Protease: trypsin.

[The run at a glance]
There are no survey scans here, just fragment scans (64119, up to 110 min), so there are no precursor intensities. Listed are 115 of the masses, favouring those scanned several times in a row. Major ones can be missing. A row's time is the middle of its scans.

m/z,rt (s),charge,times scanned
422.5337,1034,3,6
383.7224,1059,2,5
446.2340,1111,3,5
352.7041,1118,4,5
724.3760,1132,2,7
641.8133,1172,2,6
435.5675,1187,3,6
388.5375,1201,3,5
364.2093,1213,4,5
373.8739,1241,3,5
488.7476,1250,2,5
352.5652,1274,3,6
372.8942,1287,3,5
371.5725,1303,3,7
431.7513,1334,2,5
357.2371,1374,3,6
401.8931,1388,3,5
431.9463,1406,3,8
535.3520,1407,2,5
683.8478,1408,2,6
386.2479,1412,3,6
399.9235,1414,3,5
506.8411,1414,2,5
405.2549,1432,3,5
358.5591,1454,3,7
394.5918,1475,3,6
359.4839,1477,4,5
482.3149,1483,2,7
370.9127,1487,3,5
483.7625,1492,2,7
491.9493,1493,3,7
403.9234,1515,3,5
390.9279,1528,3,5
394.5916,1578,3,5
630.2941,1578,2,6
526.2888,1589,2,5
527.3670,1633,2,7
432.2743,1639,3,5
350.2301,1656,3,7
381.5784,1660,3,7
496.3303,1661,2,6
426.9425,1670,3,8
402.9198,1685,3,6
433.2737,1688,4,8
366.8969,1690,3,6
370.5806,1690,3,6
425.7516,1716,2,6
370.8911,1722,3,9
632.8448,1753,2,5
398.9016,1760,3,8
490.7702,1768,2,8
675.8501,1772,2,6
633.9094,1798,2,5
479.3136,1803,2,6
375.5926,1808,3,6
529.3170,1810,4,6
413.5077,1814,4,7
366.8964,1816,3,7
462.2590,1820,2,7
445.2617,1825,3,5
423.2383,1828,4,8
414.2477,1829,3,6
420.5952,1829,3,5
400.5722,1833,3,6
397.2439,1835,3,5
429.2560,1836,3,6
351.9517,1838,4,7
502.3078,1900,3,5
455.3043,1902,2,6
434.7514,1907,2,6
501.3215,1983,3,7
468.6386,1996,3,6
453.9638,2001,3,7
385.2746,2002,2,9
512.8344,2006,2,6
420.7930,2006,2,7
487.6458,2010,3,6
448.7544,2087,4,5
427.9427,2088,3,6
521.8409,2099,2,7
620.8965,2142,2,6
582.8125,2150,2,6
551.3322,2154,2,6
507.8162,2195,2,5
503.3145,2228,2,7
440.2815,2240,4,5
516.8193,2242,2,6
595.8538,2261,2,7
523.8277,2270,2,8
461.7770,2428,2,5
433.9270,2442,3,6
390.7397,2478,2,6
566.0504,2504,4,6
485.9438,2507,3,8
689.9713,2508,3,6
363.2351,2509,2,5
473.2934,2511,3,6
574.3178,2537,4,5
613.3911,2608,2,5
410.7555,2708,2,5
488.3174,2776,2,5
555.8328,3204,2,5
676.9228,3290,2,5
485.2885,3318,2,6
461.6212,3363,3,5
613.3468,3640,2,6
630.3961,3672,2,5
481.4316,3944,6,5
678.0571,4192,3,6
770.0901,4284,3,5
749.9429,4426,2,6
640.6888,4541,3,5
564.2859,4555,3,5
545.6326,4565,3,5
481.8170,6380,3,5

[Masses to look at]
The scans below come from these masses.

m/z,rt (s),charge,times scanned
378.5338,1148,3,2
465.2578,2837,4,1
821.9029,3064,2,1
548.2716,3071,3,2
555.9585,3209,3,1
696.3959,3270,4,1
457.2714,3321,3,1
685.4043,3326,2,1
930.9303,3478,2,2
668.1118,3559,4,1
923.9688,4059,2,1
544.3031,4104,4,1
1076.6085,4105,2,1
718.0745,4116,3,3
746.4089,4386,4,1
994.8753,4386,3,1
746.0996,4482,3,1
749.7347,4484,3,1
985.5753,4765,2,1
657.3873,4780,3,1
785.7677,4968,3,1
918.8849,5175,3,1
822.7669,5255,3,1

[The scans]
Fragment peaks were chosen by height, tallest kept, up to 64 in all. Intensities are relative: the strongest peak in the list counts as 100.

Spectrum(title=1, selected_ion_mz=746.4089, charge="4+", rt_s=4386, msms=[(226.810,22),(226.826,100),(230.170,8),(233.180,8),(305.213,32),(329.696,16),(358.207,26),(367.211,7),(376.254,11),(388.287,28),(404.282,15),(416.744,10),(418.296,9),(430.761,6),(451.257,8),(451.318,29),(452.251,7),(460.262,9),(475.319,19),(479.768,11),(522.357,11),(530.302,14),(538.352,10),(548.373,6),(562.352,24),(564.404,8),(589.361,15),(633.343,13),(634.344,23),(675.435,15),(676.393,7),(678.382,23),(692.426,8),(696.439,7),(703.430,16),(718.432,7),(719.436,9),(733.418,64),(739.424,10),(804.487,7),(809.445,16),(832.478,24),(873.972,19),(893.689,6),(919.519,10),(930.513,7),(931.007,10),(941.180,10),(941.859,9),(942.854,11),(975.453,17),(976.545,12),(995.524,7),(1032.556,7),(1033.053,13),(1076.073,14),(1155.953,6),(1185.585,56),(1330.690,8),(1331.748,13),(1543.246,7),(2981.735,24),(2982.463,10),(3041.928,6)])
Fragment matches: [(530.302, "y4"), (975.453, "y8"), (1185.585, "y10"), (809.445, "y11++"), (873.972, "y12++"), (930.513, "y13++"), (1032.556, "y15++"), (1076.073, "y16++"), (376.254, "b1"), (475.319, "b2"), (589.361, "b3"), (676.393, "b4"), (733.418, "b5"), (832.478, "b6"), (919.519, "b7"), (976.545, "b8"), (995.524, "y14-NH3++"), (804.487, "a6"), (675.435, "internal-LEK(tmtpro)"), (305.213, "tag ion"), (931.007, "y13++ 13C"), (1033.053, "y15++ 13C")]
Leading candidate: (tmtpro)-AVNSGVSGFLEK(tmtpro)PINESDLQNR [0.99]

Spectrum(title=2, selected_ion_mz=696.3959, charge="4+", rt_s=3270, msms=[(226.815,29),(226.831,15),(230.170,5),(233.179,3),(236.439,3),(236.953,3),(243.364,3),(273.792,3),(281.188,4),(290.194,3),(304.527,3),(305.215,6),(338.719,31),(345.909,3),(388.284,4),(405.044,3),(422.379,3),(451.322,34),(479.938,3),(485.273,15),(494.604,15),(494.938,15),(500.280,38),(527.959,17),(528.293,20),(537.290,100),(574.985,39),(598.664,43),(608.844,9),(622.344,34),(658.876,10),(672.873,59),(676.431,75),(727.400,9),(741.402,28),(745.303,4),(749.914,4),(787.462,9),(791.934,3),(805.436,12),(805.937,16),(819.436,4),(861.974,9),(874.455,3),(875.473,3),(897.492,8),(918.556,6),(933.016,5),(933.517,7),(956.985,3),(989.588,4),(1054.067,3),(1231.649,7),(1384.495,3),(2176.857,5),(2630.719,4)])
Fragment matches: [(451.322, "y1"), (290.194, "y2++"), (676.431, "y3"), (338.719, "y3++"), (918.556, "y5"), (989.588, "y6"), (608.844, "b5++"), (672.873, "b6++"), (741.402, "b7++"), (494.604, "b7+++"), (805.436, "b8++"), (537.290, "b8+++"), (861.974, "b9++"), (574.985, "b9+++"), (897.492, "b10++"), (598.664, "b10+++"), (933.016, "b11++"), (622.344, "b11+++"), (1054.067, "b13++"), (787.462, "y4-H2O"), (305.215, "tag ion"), (494.938, "b7+++ 13C"), (805.937, "b8++ 13C"), (933.517, "b11++ 13C")]
Leading candidate: (tmtpro)-K(tmtpro)YSDNQHQLAALEPQK(tmtpro) [0.99]

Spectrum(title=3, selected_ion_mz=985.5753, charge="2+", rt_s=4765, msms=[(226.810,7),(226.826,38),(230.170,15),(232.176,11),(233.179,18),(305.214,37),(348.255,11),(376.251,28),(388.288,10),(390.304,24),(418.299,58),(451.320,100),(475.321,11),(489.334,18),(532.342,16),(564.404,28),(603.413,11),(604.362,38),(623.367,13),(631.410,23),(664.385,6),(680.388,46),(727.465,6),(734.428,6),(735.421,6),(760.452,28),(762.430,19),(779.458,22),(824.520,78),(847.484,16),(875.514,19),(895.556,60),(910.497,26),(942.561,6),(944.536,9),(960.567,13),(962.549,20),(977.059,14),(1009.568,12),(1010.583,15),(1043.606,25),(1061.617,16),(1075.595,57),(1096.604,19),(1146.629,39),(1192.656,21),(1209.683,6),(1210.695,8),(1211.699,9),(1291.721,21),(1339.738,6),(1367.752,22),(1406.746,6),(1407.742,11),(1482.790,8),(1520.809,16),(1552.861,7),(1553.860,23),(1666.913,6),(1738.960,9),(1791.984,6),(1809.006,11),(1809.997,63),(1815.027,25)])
Fragment matches: [(451.320, "y1"), (564.404, "y2"), (727.465, "y3"), (824.520, "y4"), (895.556, "y5"), (1010.583, "y6"), (1210.695, "y8"), (1339.738, "y9"), (1552.861, "y12"), (418.299, "b1"), (475.321, "b2"), (532.342, "b3"), (631.410, "b4"), (760.452, "b5"), (847.484, "b6"), (960.567, "b7"), (1075.595, "b8"), (1146.629, "b9"), (1406.746, "b11"), (942.561, "b7-H2O"), (390.304, "a1"), (603.413, "a4"), (977.059, "precursor-NH3++"), (305.214, "tag ion"), (1211.699, "y8 13C")]
Leading candidate: (tmtpro)-IGGVESLDAPYLK(tmtpro) [0.99]

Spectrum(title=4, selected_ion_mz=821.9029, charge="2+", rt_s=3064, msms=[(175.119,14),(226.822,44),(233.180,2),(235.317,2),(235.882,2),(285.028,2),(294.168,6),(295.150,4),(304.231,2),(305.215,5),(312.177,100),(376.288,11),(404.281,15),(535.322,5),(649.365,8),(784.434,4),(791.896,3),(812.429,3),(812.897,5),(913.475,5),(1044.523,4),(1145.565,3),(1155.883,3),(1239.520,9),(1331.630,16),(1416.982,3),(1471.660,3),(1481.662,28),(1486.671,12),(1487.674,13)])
Fragment matches: [(175.119, "y1"), (312.177, "y2"), (1239.520, "y10"), (404.281, "b1"), (535.322, "b2"), (649.365, "b3"), (812.429, "b4"), (913.475, "b5"), (1044.523, "b6"), (1145.565, "b7"), (1331.630, "b9"), (294.168, "y2-H2O"), (295.150, "y2-NH3"), (376.288, "a1"), (784.434, "a4"), (812.897, "precursor-H2O++"), (305.215, "tag ion")]
Leading candidate: (tmtpro)-VMNYTMTADHR [0.99]

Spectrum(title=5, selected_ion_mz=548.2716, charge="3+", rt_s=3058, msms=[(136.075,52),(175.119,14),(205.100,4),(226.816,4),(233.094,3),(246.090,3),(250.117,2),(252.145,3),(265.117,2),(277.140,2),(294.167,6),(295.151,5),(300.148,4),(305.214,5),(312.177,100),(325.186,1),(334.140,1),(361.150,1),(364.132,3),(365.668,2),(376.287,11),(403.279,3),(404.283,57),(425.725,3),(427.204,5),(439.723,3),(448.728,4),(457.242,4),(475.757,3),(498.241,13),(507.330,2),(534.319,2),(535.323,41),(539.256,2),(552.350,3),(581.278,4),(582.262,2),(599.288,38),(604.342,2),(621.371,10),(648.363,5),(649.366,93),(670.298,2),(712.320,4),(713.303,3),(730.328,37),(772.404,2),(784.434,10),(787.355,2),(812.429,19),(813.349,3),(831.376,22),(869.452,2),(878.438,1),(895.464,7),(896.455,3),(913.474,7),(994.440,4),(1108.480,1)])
Same neutral mass as scan 4, at another charge and at about the same time. Shared peaks include that scan's b1, b2, b3, b4, b5, y1 and y2.
Fragment matches: [(175.119, "y1"), (312.177, "y2"), (427.204, "y3"), (498.241, "y4"), (599.288, "y5"), (300.148, "y5++"), (730.328, "y6"), (365.668, "y6++"), (831.376, "y7"), (994.440, "y8"), (1108.480, "y9"), (404.283, "b1"), (535.323, "b2"), (649.366, "b3"), (812.429, "b4"), (913.474, "b5"), (294.167, "y2-H2O"), (295.151, "y2-NH3"), (205.100, "y3-H2O++"), (581.278, "y5-H2O"), (582.262, "y5-NH3"), (712.320, "y6-H2O"), (713.303, "y6-NH3"), (895.464, "b5-H2O"), (896.455, "b5-NH3"), (376.287, "a1"), (507.330, "a2"), (621.371, "a3"), (784.434, "a4"), (233.094, "internal-TM"), (246.090, "internal-MN"), (265.117, "internal-YT"), (334.140, "internal-TMT"), (136.075, "Imm-Y"), (305.214, "tag ion")]
Leading candidate: (tmtpro)-VMNYTMTADHR [0.99]

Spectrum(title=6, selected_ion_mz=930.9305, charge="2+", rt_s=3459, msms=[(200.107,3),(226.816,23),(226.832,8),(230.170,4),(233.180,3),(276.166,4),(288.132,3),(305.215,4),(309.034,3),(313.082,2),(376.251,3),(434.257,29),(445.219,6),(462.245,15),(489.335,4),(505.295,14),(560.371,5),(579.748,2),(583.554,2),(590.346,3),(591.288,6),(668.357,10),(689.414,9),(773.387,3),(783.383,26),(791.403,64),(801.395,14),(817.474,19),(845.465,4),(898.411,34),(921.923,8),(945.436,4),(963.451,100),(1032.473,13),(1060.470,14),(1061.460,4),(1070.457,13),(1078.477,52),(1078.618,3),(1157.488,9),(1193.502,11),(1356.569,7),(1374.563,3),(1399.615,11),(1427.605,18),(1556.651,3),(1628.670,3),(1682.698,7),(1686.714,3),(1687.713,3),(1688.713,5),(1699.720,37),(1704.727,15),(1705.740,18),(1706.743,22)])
Fragment matches: [(276.166, "y2"), (462.245, "y3"), (591.288, "y4"), (791.403, "y6"), (963.451, "y8"), (1078.477, "y9"), (1193.502, "y10"), (1356.569, "y11"), (1427.605, "y12"), (434.257, "b1"), (505.295, "b2"), (668.357, "b3"), (783.383, "b4"), (898.411, "b5"), (1070.457, "b7"), (1157.488, "b8"), (1399.615, "b10"), (445.219, "y3-NH3"), (773.387, "y6-H2O"), (945.436, "y8-H2O"), (1060.470, "y9-H2O"), (1061.460, "y9-NH3"), (921.923, "precursor-H2O++"), (288.132, "internal-WT"), (305.215, "tag ion")]
Leading candidate: (tmtpro)-EAYDN(deam)GDSIEWTR [0.99]

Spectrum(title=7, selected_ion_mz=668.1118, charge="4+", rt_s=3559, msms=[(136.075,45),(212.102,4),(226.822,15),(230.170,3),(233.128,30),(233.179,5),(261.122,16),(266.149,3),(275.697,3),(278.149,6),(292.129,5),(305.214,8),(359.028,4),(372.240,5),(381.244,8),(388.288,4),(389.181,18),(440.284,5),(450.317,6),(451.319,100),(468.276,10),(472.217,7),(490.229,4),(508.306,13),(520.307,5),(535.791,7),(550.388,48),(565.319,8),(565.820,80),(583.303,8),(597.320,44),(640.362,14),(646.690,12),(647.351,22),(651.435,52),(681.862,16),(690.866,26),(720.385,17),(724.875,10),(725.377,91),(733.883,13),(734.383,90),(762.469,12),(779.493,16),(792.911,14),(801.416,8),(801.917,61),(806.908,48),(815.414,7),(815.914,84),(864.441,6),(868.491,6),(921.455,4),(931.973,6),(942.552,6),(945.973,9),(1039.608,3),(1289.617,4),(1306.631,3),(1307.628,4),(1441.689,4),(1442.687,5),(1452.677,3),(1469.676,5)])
Fragment matches: [(451.319, "y1"), (550.388, "y2"), (275.697, "y2++"), (651.435, "y3"), (779.493, "y4"), (942.552, "y5"), (1039.608, "y6"), (520.307, "y6++"), (468.276, "b1"), (583.303, "b2"), (508.306, "b3++"), (565.820, "b4++"), (647.351, "b5++"), (690.866, "b6++"), (734.383, "b7++"), (815.914, "b8++"), (864.441, "b9++"), (945.973, "b10++"), (762.469, "y4-NH3"), (381.244, "y4-H2O++"), (681.862, "b6-H2O++"), (725.377, "b7-H2O++"), (806.908, "b8-H2O++"), (440.284, "a1"), (233.128, "internal-YP-CO"), (261.122, "internal-YP"), (292.129, "internal-YQ"), (389.181, "internal-PYQ"), (490.229, "internal-PYQT"), (136.075, "Imm-Y"), (305.214, "tag ion")]
Leading candidate: (tmtpro)-YDK(tmtpro)DYSSYPYQTVK(tmtpro) [0.99]

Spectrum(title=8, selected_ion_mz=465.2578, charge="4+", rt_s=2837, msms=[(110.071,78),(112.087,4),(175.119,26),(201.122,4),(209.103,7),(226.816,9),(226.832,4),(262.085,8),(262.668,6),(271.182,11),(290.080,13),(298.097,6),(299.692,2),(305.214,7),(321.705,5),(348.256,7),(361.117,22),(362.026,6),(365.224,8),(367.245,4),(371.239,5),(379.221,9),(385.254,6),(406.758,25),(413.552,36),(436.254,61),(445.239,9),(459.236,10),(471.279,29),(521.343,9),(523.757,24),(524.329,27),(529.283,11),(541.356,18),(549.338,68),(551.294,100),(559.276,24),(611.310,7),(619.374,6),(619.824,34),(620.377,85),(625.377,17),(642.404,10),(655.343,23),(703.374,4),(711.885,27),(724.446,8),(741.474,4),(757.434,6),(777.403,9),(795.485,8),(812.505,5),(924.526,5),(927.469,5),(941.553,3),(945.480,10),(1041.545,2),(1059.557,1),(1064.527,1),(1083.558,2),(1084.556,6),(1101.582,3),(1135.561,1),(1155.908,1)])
Fragment matches: [(175.119, "y1"), (541.356, "y4"), (271.182, "y4++"), (642.404, "y5"), (321.705, "y5++"), (741.474, "y6"), (371.239, "y6++"), (812.505, "y7"), (406.758, "y7++"), (941.553, "y8"), (471.279, "y8++"), (1101.582, "y9"), (551.294, "y9++"), (619.824, "y10++"), (413.552, "y10+++"), (655.343, "y11++"), (711.885, "y12++"), (436.254, "b1"), (549.338, "b2"), (620.377, "b3"), (757.434, "b4"), (379.221, "b4++"), (459.236, "b5++"), (523.757, "b6++"), (559.276, "b7++"), (524.329, "y4-NH3"), (262.668, "y4-NH3++"), (625.377, "y5-NH3"), (724.446, "y6-NH3"), (795.485, "y7-NH3"), (924.526, "y8-NH3"), (1084.556, "y9-NH3"), (611.310, "y10-NH3++"), (703.374, "y12-NH3++"), (521.343, "a2"), (201.122, "internal-VT"), (209.103, "internal-AH"), (262.085, "internal-C(cam)E-CO"), (290.080, "internal-C(cam)E"), (298.097, "internal-HC(cam)"), (361.117, "internal-C(cam)EA"), (367.245, "internal-PIR"), (110.071, "Imm-H"), (112.087, "Imm-R-NH3"), (305.214, "tag ion")]
Leading candidate: (tmtpro)-MLAHC(cam)EAVTPIRR [0.99]

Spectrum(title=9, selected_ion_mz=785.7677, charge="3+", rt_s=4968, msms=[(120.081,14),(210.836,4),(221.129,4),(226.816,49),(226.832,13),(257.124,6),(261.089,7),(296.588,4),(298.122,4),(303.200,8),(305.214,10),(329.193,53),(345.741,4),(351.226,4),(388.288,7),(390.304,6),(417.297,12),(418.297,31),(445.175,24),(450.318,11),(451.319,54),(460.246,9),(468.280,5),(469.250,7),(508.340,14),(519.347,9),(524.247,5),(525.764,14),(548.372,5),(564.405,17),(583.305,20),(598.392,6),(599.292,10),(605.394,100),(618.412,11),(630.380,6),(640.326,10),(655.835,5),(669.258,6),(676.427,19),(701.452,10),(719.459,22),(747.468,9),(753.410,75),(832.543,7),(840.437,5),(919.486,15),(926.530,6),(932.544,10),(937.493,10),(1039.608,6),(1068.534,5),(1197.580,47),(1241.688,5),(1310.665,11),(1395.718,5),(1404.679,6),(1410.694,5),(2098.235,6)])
Fragment matches: [(451.319, "y1"), (508.340, "y2"), (605.394, "y3"), (303.200, "y3++"), (676.427, "y4"), (747.468, "y5"), (932.544, "y7"), (468.280, "b1"), (583.305, "b2"), (640.326, "b3"), (753.410, "b4"), (937.493, "b6"), (1068.534, "b7"), (1197.580, "b8"), (1310.665, "b9"), (919.486, "b6-H2O"), (257.124, "internal-GQA"), (261.089, "internal-ME"), (445.175, "internal-PSME"), (305.214, "tag ion")]
Leading candidate: (tmtpro)-YN(deam)GLPSMEILGQAAPGK(tmtpro) [0.99]

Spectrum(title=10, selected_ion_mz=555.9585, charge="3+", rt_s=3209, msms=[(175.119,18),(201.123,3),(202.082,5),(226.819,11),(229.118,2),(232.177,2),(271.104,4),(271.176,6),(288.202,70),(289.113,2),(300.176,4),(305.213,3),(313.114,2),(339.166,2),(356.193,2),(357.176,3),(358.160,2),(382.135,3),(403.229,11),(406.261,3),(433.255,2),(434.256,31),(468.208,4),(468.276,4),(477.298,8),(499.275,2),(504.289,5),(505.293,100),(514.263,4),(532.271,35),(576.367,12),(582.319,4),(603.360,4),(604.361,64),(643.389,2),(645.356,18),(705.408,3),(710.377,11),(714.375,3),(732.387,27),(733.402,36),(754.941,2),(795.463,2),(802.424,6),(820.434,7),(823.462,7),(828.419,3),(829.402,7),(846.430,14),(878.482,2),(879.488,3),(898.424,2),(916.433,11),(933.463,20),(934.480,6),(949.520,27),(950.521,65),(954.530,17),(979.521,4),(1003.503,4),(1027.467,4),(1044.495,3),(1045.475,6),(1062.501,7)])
Fragment matches: [(175.119, "y1"), (288.202, "y2"), (403.229, "y3"), (532.271, "y4"), (645.356, "y5"), (732.387, "y6"), (846.430, "y7"), (933.463, "y8"), (1062.501, "y9"), (434.256, "b1"), (505.293, "b2"), (604.361, "b3"), (733.402, "b4"), (820.434, "b5"), (934.480, "b6"), (271.176, "y2-NH3"), (514.263, "y4-H2O"), (714.375, "y6-H2O"), (828.419, "y7-H2O"), (829.402, "y7-NH3"), (916.433, "y8-NH3"), (1044.495, "y9-H2O"), (1045.475, "y9-NH3"), (802.424, "b5-H2O"), (1003.503, "b7-H2O"), (406.261, "a1"), (477.298, "a2"), (576.367, "a3"), (705.408, "a4"), (201.123, "internal-SI"), (202.082, "internal-SN"), (229.118, "internal-VE"), (271.104, "internal-SNS-H2O"), (289.113, "internal-SNS"), (358.160, "internal-IED"), (305.213, "tag ion")]
Leading candidate: (tmtpro)-EAVESNSIEDLR [0.99]

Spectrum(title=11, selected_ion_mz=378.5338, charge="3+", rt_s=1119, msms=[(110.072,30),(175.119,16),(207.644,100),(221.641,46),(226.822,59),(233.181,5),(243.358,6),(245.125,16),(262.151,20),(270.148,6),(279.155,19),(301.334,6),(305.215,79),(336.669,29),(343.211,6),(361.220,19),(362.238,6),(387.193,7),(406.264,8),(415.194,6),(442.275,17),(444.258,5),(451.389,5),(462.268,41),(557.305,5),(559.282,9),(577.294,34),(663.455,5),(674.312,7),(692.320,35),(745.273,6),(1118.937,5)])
Fragment matches: [(175.119, "y1"), (262.151, "y2"), (361.220, "y3"), (462.268, "y4"), (577.294, "y5"), (692.320, "y6"), (442.275, "b1"), (221.641, "b1++"), (557.305, "b2"), (279.155, "b2++"), (336.669, "b3++"), (387.193, "b4++"), (245.125, "y2-NH3"), (343.211, "y3-H2O"), (444.258, "y4-H2O"), (559.282, "y5-H2O"), (674.312, "y6-H2O"), (270.148, "b2-H2O++"), (110.072, "Imm-H"), (305.215, "tag ion")]
Leading candidate: (tmtpro)-HDDTVSR [0.99]

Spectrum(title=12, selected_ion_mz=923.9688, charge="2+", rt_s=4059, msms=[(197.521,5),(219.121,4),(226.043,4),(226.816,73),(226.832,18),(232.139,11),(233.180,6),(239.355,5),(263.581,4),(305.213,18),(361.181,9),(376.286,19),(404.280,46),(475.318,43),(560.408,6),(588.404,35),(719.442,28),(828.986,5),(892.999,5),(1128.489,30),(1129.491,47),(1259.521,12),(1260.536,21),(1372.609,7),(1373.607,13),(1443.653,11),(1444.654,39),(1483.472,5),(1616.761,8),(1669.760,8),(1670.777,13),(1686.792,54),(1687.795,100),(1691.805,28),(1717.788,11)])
Fragment matches: [(232.139, "y2"), (361.181, "y3"), (1128.489, "y10"), (1259.521, "y11"), (1372.609, "y12"), (1443.653, "y13"), (404.280, "b1"), (475.318, "b2"), (588.404, "b3"), (719.442, "b4"), (376.286, "a1"), (560.408, "a3"), (305.213, "tag ion")]
Leading candidate: (tmtpro)-VAIMPGYTYGEEGR [0.90]

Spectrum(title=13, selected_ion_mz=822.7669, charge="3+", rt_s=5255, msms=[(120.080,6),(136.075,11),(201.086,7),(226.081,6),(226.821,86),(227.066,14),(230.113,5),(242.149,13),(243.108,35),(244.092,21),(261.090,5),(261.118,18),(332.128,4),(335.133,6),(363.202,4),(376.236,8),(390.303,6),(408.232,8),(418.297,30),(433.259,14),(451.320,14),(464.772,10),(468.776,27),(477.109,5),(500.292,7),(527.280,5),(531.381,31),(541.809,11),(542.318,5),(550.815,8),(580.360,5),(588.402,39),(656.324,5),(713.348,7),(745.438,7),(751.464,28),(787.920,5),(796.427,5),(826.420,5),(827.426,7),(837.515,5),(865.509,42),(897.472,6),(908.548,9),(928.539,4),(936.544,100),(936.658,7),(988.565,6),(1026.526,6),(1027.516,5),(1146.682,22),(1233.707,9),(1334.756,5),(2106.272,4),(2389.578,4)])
Fragment matches: [(261.118, "y2"), (418.297, "b1"), (531.381, "b2"), (588.402, "b3"), (751.464, "b4"), (865.509, "b5"), (936.544, "b6"), (1146.682, "b8"), (1233.707, "b9"), (1334.756, "b10"), (243.108, "y2-H2O"), (244.092, "y2-NH3"), (390.303, "a1"), (837.515, "a5"), (908.548, "a6"), (201.086, "internal-AE"), (230.113, "internal-TQ"), (242.149, "internal-IQ"), (261.090, "internal-EM"), (332.128, "internal-AEM"), (335.133, "internal-GYN"), (527.280, "internal-PLSTQ"), (656.324, "internal-PLSTQE"), (136.075, "Imm-Y")]
Leading candidate: (tmtpro)-IIGYNAPLSTQEGLAEMIQN [0.99]

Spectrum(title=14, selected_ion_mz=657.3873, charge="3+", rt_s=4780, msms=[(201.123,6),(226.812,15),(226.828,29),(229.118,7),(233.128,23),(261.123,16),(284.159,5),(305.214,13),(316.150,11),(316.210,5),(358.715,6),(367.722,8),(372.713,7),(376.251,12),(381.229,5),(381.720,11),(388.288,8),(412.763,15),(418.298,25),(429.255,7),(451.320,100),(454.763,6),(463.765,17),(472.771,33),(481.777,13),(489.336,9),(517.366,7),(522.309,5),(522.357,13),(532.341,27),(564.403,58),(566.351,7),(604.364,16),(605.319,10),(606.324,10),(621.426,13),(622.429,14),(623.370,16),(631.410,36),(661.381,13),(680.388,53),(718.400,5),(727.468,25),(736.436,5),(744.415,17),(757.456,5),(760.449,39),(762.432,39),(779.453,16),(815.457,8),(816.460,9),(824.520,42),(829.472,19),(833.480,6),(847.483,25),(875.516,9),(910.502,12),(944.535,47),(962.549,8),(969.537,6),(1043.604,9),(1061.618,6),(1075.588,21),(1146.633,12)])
Same neutral mass as scan 3, at another charge and at about the same time. Shared peaks include scan 3's b5, b6, b8, b9, y1, y2, y3 and y4.
Fragment matches: [(451.320, "y1"), (564.403, "y2"), (727.468, "y3"), (824.520, "y4"), (412.763, "y4++"), (418.298, "b1"), (532.341, "b3"), (631.410, "b4"), (760.449, "b5"), (847.483, "b6"), (1075.588, "b8"), (1146.633, "b9"), (829.472, "b6-H2O"), (201.123, "internal-SL"), (229.118, "internal-VE"), (233.128, "internal-PY-CO"), (261.123, "internal-PY"), (316.150, "internal-VES"), (305.214, "tag ion")]
Leading candidate: (tmtpro)-IGGVESLDAPYLK(tmtpro) [0.99]
Likely interfering peptide: (tmtpro)-AIDGTLSVMVGGDK(tmtpro), charge 3, m/z 657.71; its peaks: b2 489.336, b3 604.364, y3 623.370, b4 661.381, y4 680.388, b5 762.432, y5 779.453, b6 875.516, y6 910.502, b7 962.549, b8 1061.618

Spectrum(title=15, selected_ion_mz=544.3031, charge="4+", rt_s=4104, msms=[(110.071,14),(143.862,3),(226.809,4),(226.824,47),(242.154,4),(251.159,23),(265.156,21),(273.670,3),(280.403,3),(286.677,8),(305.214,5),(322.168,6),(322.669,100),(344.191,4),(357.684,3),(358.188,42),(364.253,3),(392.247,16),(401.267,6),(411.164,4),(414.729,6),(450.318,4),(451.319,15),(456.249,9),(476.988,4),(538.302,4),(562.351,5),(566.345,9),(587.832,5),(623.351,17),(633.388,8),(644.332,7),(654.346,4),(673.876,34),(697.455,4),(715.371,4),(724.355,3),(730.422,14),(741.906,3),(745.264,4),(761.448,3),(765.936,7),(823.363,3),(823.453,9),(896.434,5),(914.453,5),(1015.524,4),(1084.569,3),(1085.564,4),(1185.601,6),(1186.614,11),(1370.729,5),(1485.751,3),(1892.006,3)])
Fragment matches: [(451.319, "y1"), (538.302, "y7++"), (587.832, "y8++"), (623.351, "y9++"), (673.876, "y10++"), (730.422, "y11++"), (765.936, "y12++"), (823.453, "y13++"), (392.247, "b1"), (265.156, "b2++"), (644.332, "b3"), (322.669, "b3++"), (715.371, "b4"), (358.188, "b4++"), (414.729, "b5++"), (456.249, "b6-H2O++"), (364.253, "a1"), (110.071, "Imm-H"), (305.214, "tag ion")]
Leading candidate: (tmtpro)-SHDALTAVTSLSVDK(tmtpro), carrying a sodium ion in place of a proton (+21.982 Da) at an undetermined site [0.90]

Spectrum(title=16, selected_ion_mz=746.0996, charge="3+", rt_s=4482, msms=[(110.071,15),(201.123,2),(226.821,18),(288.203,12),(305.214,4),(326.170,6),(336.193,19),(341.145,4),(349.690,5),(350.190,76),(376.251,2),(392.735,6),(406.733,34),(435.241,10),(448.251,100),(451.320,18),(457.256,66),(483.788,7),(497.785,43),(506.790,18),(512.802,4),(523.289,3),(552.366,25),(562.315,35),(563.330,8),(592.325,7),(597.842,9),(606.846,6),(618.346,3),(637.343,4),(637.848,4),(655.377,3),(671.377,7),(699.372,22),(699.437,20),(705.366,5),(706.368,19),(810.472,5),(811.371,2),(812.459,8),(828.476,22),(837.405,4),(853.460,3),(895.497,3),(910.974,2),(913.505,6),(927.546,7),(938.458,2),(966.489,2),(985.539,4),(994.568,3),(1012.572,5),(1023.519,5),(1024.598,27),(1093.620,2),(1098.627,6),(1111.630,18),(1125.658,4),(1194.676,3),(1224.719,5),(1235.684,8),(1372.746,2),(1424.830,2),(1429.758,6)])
Fragment matches: [(451.320, "y1"), (552.366, "y2"), (699.437, "y3"), (828.476, "y4"), (927.546, "y5"), (1024.598, "y6"), (512.802, "y6++"), (1111.630, "y7"), (1224.719, "y8"), (1424.830, "y10"), (562.315, "b3"), (699.372, "b4"), (350.190, "b4++"), (812.459, "b5"), (406.733, "b5++"), (913.505, "b6"), (457.256, "b6++"), (1012.572, "b7"), (506.790, "b7++"), (1125.658, "b8"), (563.330, "b8++"), (606.846, "b9++"), (655.377, "b10++"), (810.472, "y4-H2O"), (1093.620, "y7-H2O"), (895.497, "b6-H2O"), (448.251, "b6-H2O++"), (994.568, "b7-H2O"), (497.785, "b7-H2O++"), (1194.676, "b9-H2O"), (597.842, "b9-H2O++"), (671.377, "a4"), (201.123, "internal-TV"), (326.170, "internal-PVE"), (110.071, "Imm-H"), (305.214, "tag ion")]
Leading candidate: (tmtpro)-GEAHITVISPVEFTK(tmtpro) [0.99]
Likely interfering peptide: (tmtpro)-ASENMTPQDYIGHHLNNLQLDLR, charge 4, m/z 746.63; its peaks: y2 288.203, b3 592.325, b4 706.368, b5 837.405, b6 938.458, y8 985.539, y9 1098.627, y10 1235.684, y11 1372.746, y12 1429.758

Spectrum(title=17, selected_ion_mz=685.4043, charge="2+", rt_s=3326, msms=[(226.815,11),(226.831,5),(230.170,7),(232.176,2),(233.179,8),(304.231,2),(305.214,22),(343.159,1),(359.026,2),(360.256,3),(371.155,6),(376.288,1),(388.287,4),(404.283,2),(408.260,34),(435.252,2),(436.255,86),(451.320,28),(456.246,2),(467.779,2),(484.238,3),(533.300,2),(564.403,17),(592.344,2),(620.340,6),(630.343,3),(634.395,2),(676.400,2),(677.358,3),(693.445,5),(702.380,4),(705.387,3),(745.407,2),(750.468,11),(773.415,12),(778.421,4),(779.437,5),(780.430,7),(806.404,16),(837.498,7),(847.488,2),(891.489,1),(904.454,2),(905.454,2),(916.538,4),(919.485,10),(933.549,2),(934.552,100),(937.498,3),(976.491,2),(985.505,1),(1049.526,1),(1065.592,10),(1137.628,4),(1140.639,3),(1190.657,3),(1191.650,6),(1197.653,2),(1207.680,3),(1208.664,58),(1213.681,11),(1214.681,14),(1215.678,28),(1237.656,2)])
Fragment matches: [(451.320, "y1"), (564.403, "y2"), (693.445, "y3"), (750.468, "y4"), (837.498, "y5"), (934.552, "y6"), (467.779, "y6++"), (436.255, "b1"), (620.340, "b3"), (677.358, "b4"), (806.404, "b5"), (919.485, "b6"), (916.538, "y6-H2O"), (408.260, "a1"), (592.344, "a3"), (891.489, "a6"), (676.400, "precursor-H2O++"), (371.155, "internal-PSGE"), (484.238, "internal-PSGEL"), (305.214, "tag ion")]
Leading candidate: (tmtpro)-MPSGELK(tmtpro) [0.99]

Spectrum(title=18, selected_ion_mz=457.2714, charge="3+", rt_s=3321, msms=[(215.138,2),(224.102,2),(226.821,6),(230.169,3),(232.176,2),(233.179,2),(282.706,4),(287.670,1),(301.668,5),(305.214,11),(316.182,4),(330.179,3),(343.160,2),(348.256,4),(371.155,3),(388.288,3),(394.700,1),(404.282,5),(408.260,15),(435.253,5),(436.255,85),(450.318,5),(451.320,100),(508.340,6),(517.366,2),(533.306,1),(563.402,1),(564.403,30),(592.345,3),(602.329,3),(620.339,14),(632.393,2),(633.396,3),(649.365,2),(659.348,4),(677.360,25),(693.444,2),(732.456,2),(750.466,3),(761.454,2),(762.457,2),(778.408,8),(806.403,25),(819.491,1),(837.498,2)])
The same neutral mass as scan 17, at another charge and at about the same time. Shared peaks include scan 17's b3, b4, b5, y1, y2, y3, y4 and y5.
Fragment matches: [(451.320, "y1"), (564.403, "y2"), (282.706, "y2++"), (693.444, "y3"), (750.466, "y4"), (837.498, "y5"), (436.255, "b1"), (533.306, "b2"), (620.339, "b3"), (677.360, "b4"), (806.403, "b5"), (732.456, "y4-H2O"), (819.491, "y5-H2O"), (602.329, "b3-H2O"), (659.348, "b4-H2O"), (408.260, "a1"), (592.345, "a3"), (649.365, "a4"), (778.408, "a5"), (371.155, "internal-PSGE"), (305.214, "tag ion")]
Leading candidate: (tmtpro)-MPSGELK(tmtpro) [0.99]

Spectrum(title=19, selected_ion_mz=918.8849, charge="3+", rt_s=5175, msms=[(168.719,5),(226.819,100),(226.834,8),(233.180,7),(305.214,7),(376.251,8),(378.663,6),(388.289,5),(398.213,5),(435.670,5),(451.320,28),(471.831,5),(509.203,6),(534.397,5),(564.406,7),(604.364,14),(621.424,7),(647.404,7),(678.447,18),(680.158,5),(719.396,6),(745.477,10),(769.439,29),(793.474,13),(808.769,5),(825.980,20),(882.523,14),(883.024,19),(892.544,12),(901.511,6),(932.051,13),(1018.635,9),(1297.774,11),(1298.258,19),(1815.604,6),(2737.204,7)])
Fragment matches: [(451.320, "y1"), (564.406, "y2"), (678.447, "y3"), (793.474, "y4"), (892.544, "y5"), (1018.635, "y13++"), (376.251, "b1"), (604.364, "b3"), (719.396, "b4"), (769.439, "b9++"), (825.980, "b10++"), (882.523, "b11++"), (932.051, "b12++"), (305.214, "tag ion"), (883.024, "b11++ 13C")]
Leading candidate: (tmtpro)-ALN(deam)DK(tmtpro)GITDILVVDNLK(tmtpro) [0.98]

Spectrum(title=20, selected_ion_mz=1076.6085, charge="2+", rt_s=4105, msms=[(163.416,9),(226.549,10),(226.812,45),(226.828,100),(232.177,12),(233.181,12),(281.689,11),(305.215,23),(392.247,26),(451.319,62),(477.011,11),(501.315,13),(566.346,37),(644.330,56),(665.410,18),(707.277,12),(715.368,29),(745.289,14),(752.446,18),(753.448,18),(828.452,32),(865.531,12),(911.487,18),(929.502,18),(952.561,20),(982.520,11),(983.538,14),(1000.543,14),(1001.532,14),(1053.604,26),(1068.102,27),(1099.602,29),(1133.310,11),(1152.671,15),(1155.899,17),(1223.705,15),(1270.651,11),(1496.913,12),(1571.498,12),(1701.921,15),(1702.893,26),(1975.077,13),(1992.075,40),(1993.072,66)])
Relative to scan 15, this peptide measures about 21.98 Da lighter. Recurring here: scan 15's b1, b3, b4 and y1.
Fragment matches: [(451.319, "y1"), (566.346, "y2"), (665.410, "y3"), (752.446, "y4"), (865.531, "y5"), (952.561, "y6"), (1053.604, "y7"), (1152.671, "y8"), (1223.705, "y9"), (392.247, "b1"), (644.330, "b3"), (715.368, "b4"), (828.452, "b5"), (929.502, "b6"), (1000.543, "b7"), (1099.602, "b8"), (911.487, "b6-H2O"), (982.520, "b7-H2O"), (501.315, "a2"), (1068.102, "precursor-NH3++"), (305.215, "tag ion")]
Leading candidate: (tmtpro)-SHDALTAVTSLSVDK(tmtpro) [0.99]

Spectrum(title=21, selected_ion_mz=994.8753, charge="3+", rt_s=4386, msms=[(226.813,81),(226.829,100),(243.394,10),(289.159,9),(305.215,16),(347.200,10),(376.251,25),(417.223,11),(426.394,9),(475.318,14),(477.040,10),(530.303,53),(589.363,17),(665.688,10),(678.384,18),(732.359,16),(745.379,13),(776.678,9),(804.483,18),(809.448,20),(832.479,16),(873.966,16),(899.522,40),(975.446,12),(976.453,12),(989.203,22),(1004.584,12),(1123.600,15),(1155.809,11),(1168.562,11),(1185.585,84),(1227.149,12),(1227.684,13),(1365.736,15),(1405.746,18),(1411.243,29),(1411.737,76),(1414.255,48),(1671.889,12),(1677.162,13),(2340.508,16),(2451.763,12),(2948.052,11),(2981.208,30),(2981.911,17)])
Same neutral mass as scan 1, in a different charge state and at about the same time. Shared peaks include that scan's b2, b3, b6, y4, y8, y10, y11++ and y12++.
Fragment matches: [(289.159, "y2"), (417.223, "y3"), (530.303, "y4"), (732.359, "y6"), (975.446, "y8"), (1185.585, "y10"), (809.448, "y11++"), (873.966, "y12++"), (376.251, "b1"), (475.318, "b2"), (589.363, "b3"), (832.479, "b6"), (1123.600, "b9"), (1365.736, "b11"), (899.522, "b12++"), (1004.584, "b14++"), (1227.149, "b18++"), (1168.562, "y10-NH3"), (804.483, "a6"), (989.203, "precursor-NH3+++"), (305.215, "tag ion"), (976.453, "y8 13C")]
Leading candidate: (tmtpro)-AVNSGVSGFLEK(tmtpro)PINESDLQNR [0.99]

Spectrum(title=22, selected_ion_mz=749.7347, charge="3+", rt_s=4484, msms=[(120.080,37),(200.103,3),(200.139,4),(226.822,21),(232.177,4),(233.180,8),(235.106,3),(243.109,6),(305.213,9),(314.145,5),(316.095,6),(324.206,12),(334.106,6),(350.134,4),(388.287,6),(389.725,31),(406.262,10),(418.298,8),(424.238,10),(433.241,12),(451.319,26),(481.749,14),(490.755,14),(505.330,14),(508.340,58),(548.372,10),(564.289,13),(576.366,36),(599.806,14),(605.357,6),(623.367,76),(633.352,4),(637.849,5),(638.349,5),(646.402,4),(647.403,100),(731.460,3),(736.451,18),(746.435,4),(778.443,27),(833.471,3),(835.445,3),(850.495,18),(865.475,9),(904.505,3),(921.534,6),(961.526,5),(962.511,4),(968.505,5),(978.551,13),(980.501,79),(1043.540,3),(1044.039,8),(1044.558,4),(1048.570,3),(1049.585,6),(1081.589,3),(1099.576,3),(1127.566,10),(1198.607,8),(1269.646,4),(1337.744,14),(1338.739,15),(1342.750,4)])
Fragment matches: [(451.319, "y1"), (508.340, "y2"), (623.367, "y3"), (736.451, "y4"), (850.495, "y5"), (921.534, "y6"), (978.551, "y7"), (1049.585, "y8"), (406.262, "b1"), (505.330, "b2"), (576.366, "b3"), (647.403, "b4"), (778.443, "b5"), (865.475, "b6"), (980.501, "b7"), (1127.566, "b8"), (1198.607, "b9"), (1269.646, "b10"), (605.357, "y3-H2O"), (833.471, "y5-NH3"), (904.505, "y6-NH3"), (961.526, "y7-NH3"), (548.372, "a3"), (1099.576, "a8"), (200.103, "internal-AAG"), (243.109, "internal-GAN"), (314.145, "internal-AGAN"), (316.095, "internal-MSD-H2O"), (334.106, "internal-MSD"), (350.134, "internal-SDF"), (120.080, "Imm-F"), (305.213, "tag ion")]
Leading candidate: (tmtpro)-TVAAMSDFAAGANIDGK(tmtpro) [0.99]
Likely interfering peptide: (tmtpro)-LIAEAMDK(tmtpro), charge 2, m/z 749.94; its peaks: b4 731.460, y6 968.505, b7 1048.570, y7 1081.589

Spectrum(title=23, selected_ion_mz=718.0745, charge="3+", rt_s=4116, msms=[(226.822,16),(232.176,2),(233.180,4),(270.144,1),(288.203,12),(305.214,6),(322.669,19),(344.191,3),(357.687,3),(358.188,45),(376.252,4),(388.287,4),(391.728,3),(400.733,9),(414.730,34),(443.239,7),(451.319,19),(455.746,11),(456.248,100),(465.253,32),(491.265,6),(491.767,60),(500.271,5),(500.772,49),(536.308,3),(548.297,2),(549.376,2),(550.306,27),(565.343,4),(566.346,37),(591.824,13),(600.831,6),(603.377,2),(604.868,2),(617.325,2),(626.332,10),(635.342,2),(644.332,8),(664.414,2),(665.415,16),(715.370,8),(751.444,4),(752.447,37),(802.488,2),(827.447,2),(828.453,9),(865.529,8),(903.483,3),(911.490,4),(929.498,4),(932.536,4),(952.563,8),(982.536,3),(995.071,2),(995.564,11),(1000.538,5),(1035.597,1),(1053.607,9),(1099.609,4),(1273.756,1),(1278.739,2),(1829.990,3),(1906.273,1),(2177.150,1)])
Same neutral mass as scan 20, in a different charge state and at about the same time. The peaks in common include that scan's b8, y1, y2, y3, y4, y5, y6 and y7.
Fragment matches: [(451.319, "y1"), (566.346, "y2"), (665.415, "y3"), (752.447, "y4"), (865.529, "y5"), (952.563, "y6"), (1053.607, "y7"), (644.332, "b3"), (322.669, "b3++"), (715.370, "b4"), (358.188, "b4++"), (828.453, "b5"), (414.730, "b5++"), (929.498, "b6"), (465.253, "b6++"), (1000.538, "b7"), (500.772, "b7++"), (1099.609, "b8"), (550.306, "b8++"), (600.831, "b9++"), (1035.597, "y7-H2O"), (911.490, "b6-H2O"), (456.248, "b6-H2O++"), (491.767, "b7-H2O++"), (591.824, "b9-H2O++"), (635.342, "b10-H2O++"), (305.214, "tag ion")]
Leading candidate: (tmtpro)-SHDALTAVTSLSVDK(tmtpro) [0.99]

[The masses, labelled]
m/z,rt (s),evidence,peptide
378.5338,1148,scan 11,(tmtpro)-HDDTVSR
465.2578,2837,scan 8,(tmtpro)-MLAHC(cam)EAVTPIRR
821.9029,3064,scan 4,(tmtpro)-VMNYTMTADHR
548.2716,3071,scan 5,(tmtpro)-VMNYTMTADHR
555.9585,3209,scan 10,(tmtpro)-EAVESNSIEDLR
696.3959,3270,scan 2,(tmtpro)-K(tmtpro)YSDNQHQLAALEPQK(tmtpro)
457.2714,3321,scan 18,(tmtpro)-MPSGELK(tmtpro)
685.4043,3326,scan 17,(tmtpro)-MPSGELK(tmtpro)
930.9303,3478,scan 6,(tmtpro)-EAYDN(deam)GDSIEWTR
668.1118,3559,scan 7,(tmtpro)-YDK(tmtpro)DYSSYPYQTVK(tmtpro)
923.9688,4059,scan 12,(tmtpro)-VAIMPGYTYGEEGR
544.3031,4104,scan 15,(tmtpro)-SHDALTAVTSLSVDK(tmtpro) with a sodium ion in place of a proton (+21.982 Da); the site is not settled
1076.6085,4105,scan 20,(tmtpro)-SHDALTAVTSLSVDK(tmtpro)
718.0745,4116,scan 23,(tmtpro)-SHDALTAVTSLSVDK(tmtpro)
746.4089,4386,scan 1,(tmtpro)-AVNSGVSGFLEK(tmtpro)PINESDLQNR
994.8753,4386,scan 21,(tmtpro)-AVNSGVSGFLEK(tmtpro)PINESDLQNR
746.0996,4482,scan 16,(tmtpro)-GEAHITVISPVEFTK(tmtpro)
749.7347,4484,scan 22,(tmtpro)-TVAAMSDFAAGANIDGK(tmtpro)
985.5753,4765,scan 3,(tmtpro)-IGGVESLDAPYLK(tmtpro)
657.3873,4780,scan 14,(tmtpro)-IGGVESLDAPYLK(tmtpro)
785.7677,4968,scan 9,(tmtpro)-YN(deam)GLPSMEILGQAAPGK(tmtpro)
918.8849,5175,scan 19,(tmtpro)-ALN(deam)DK(tmtpro)GITDILVVDNLK(tmtpro)
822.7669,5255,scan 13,(tmtpro)-IIGYNAPLSTQEGLAEMIQN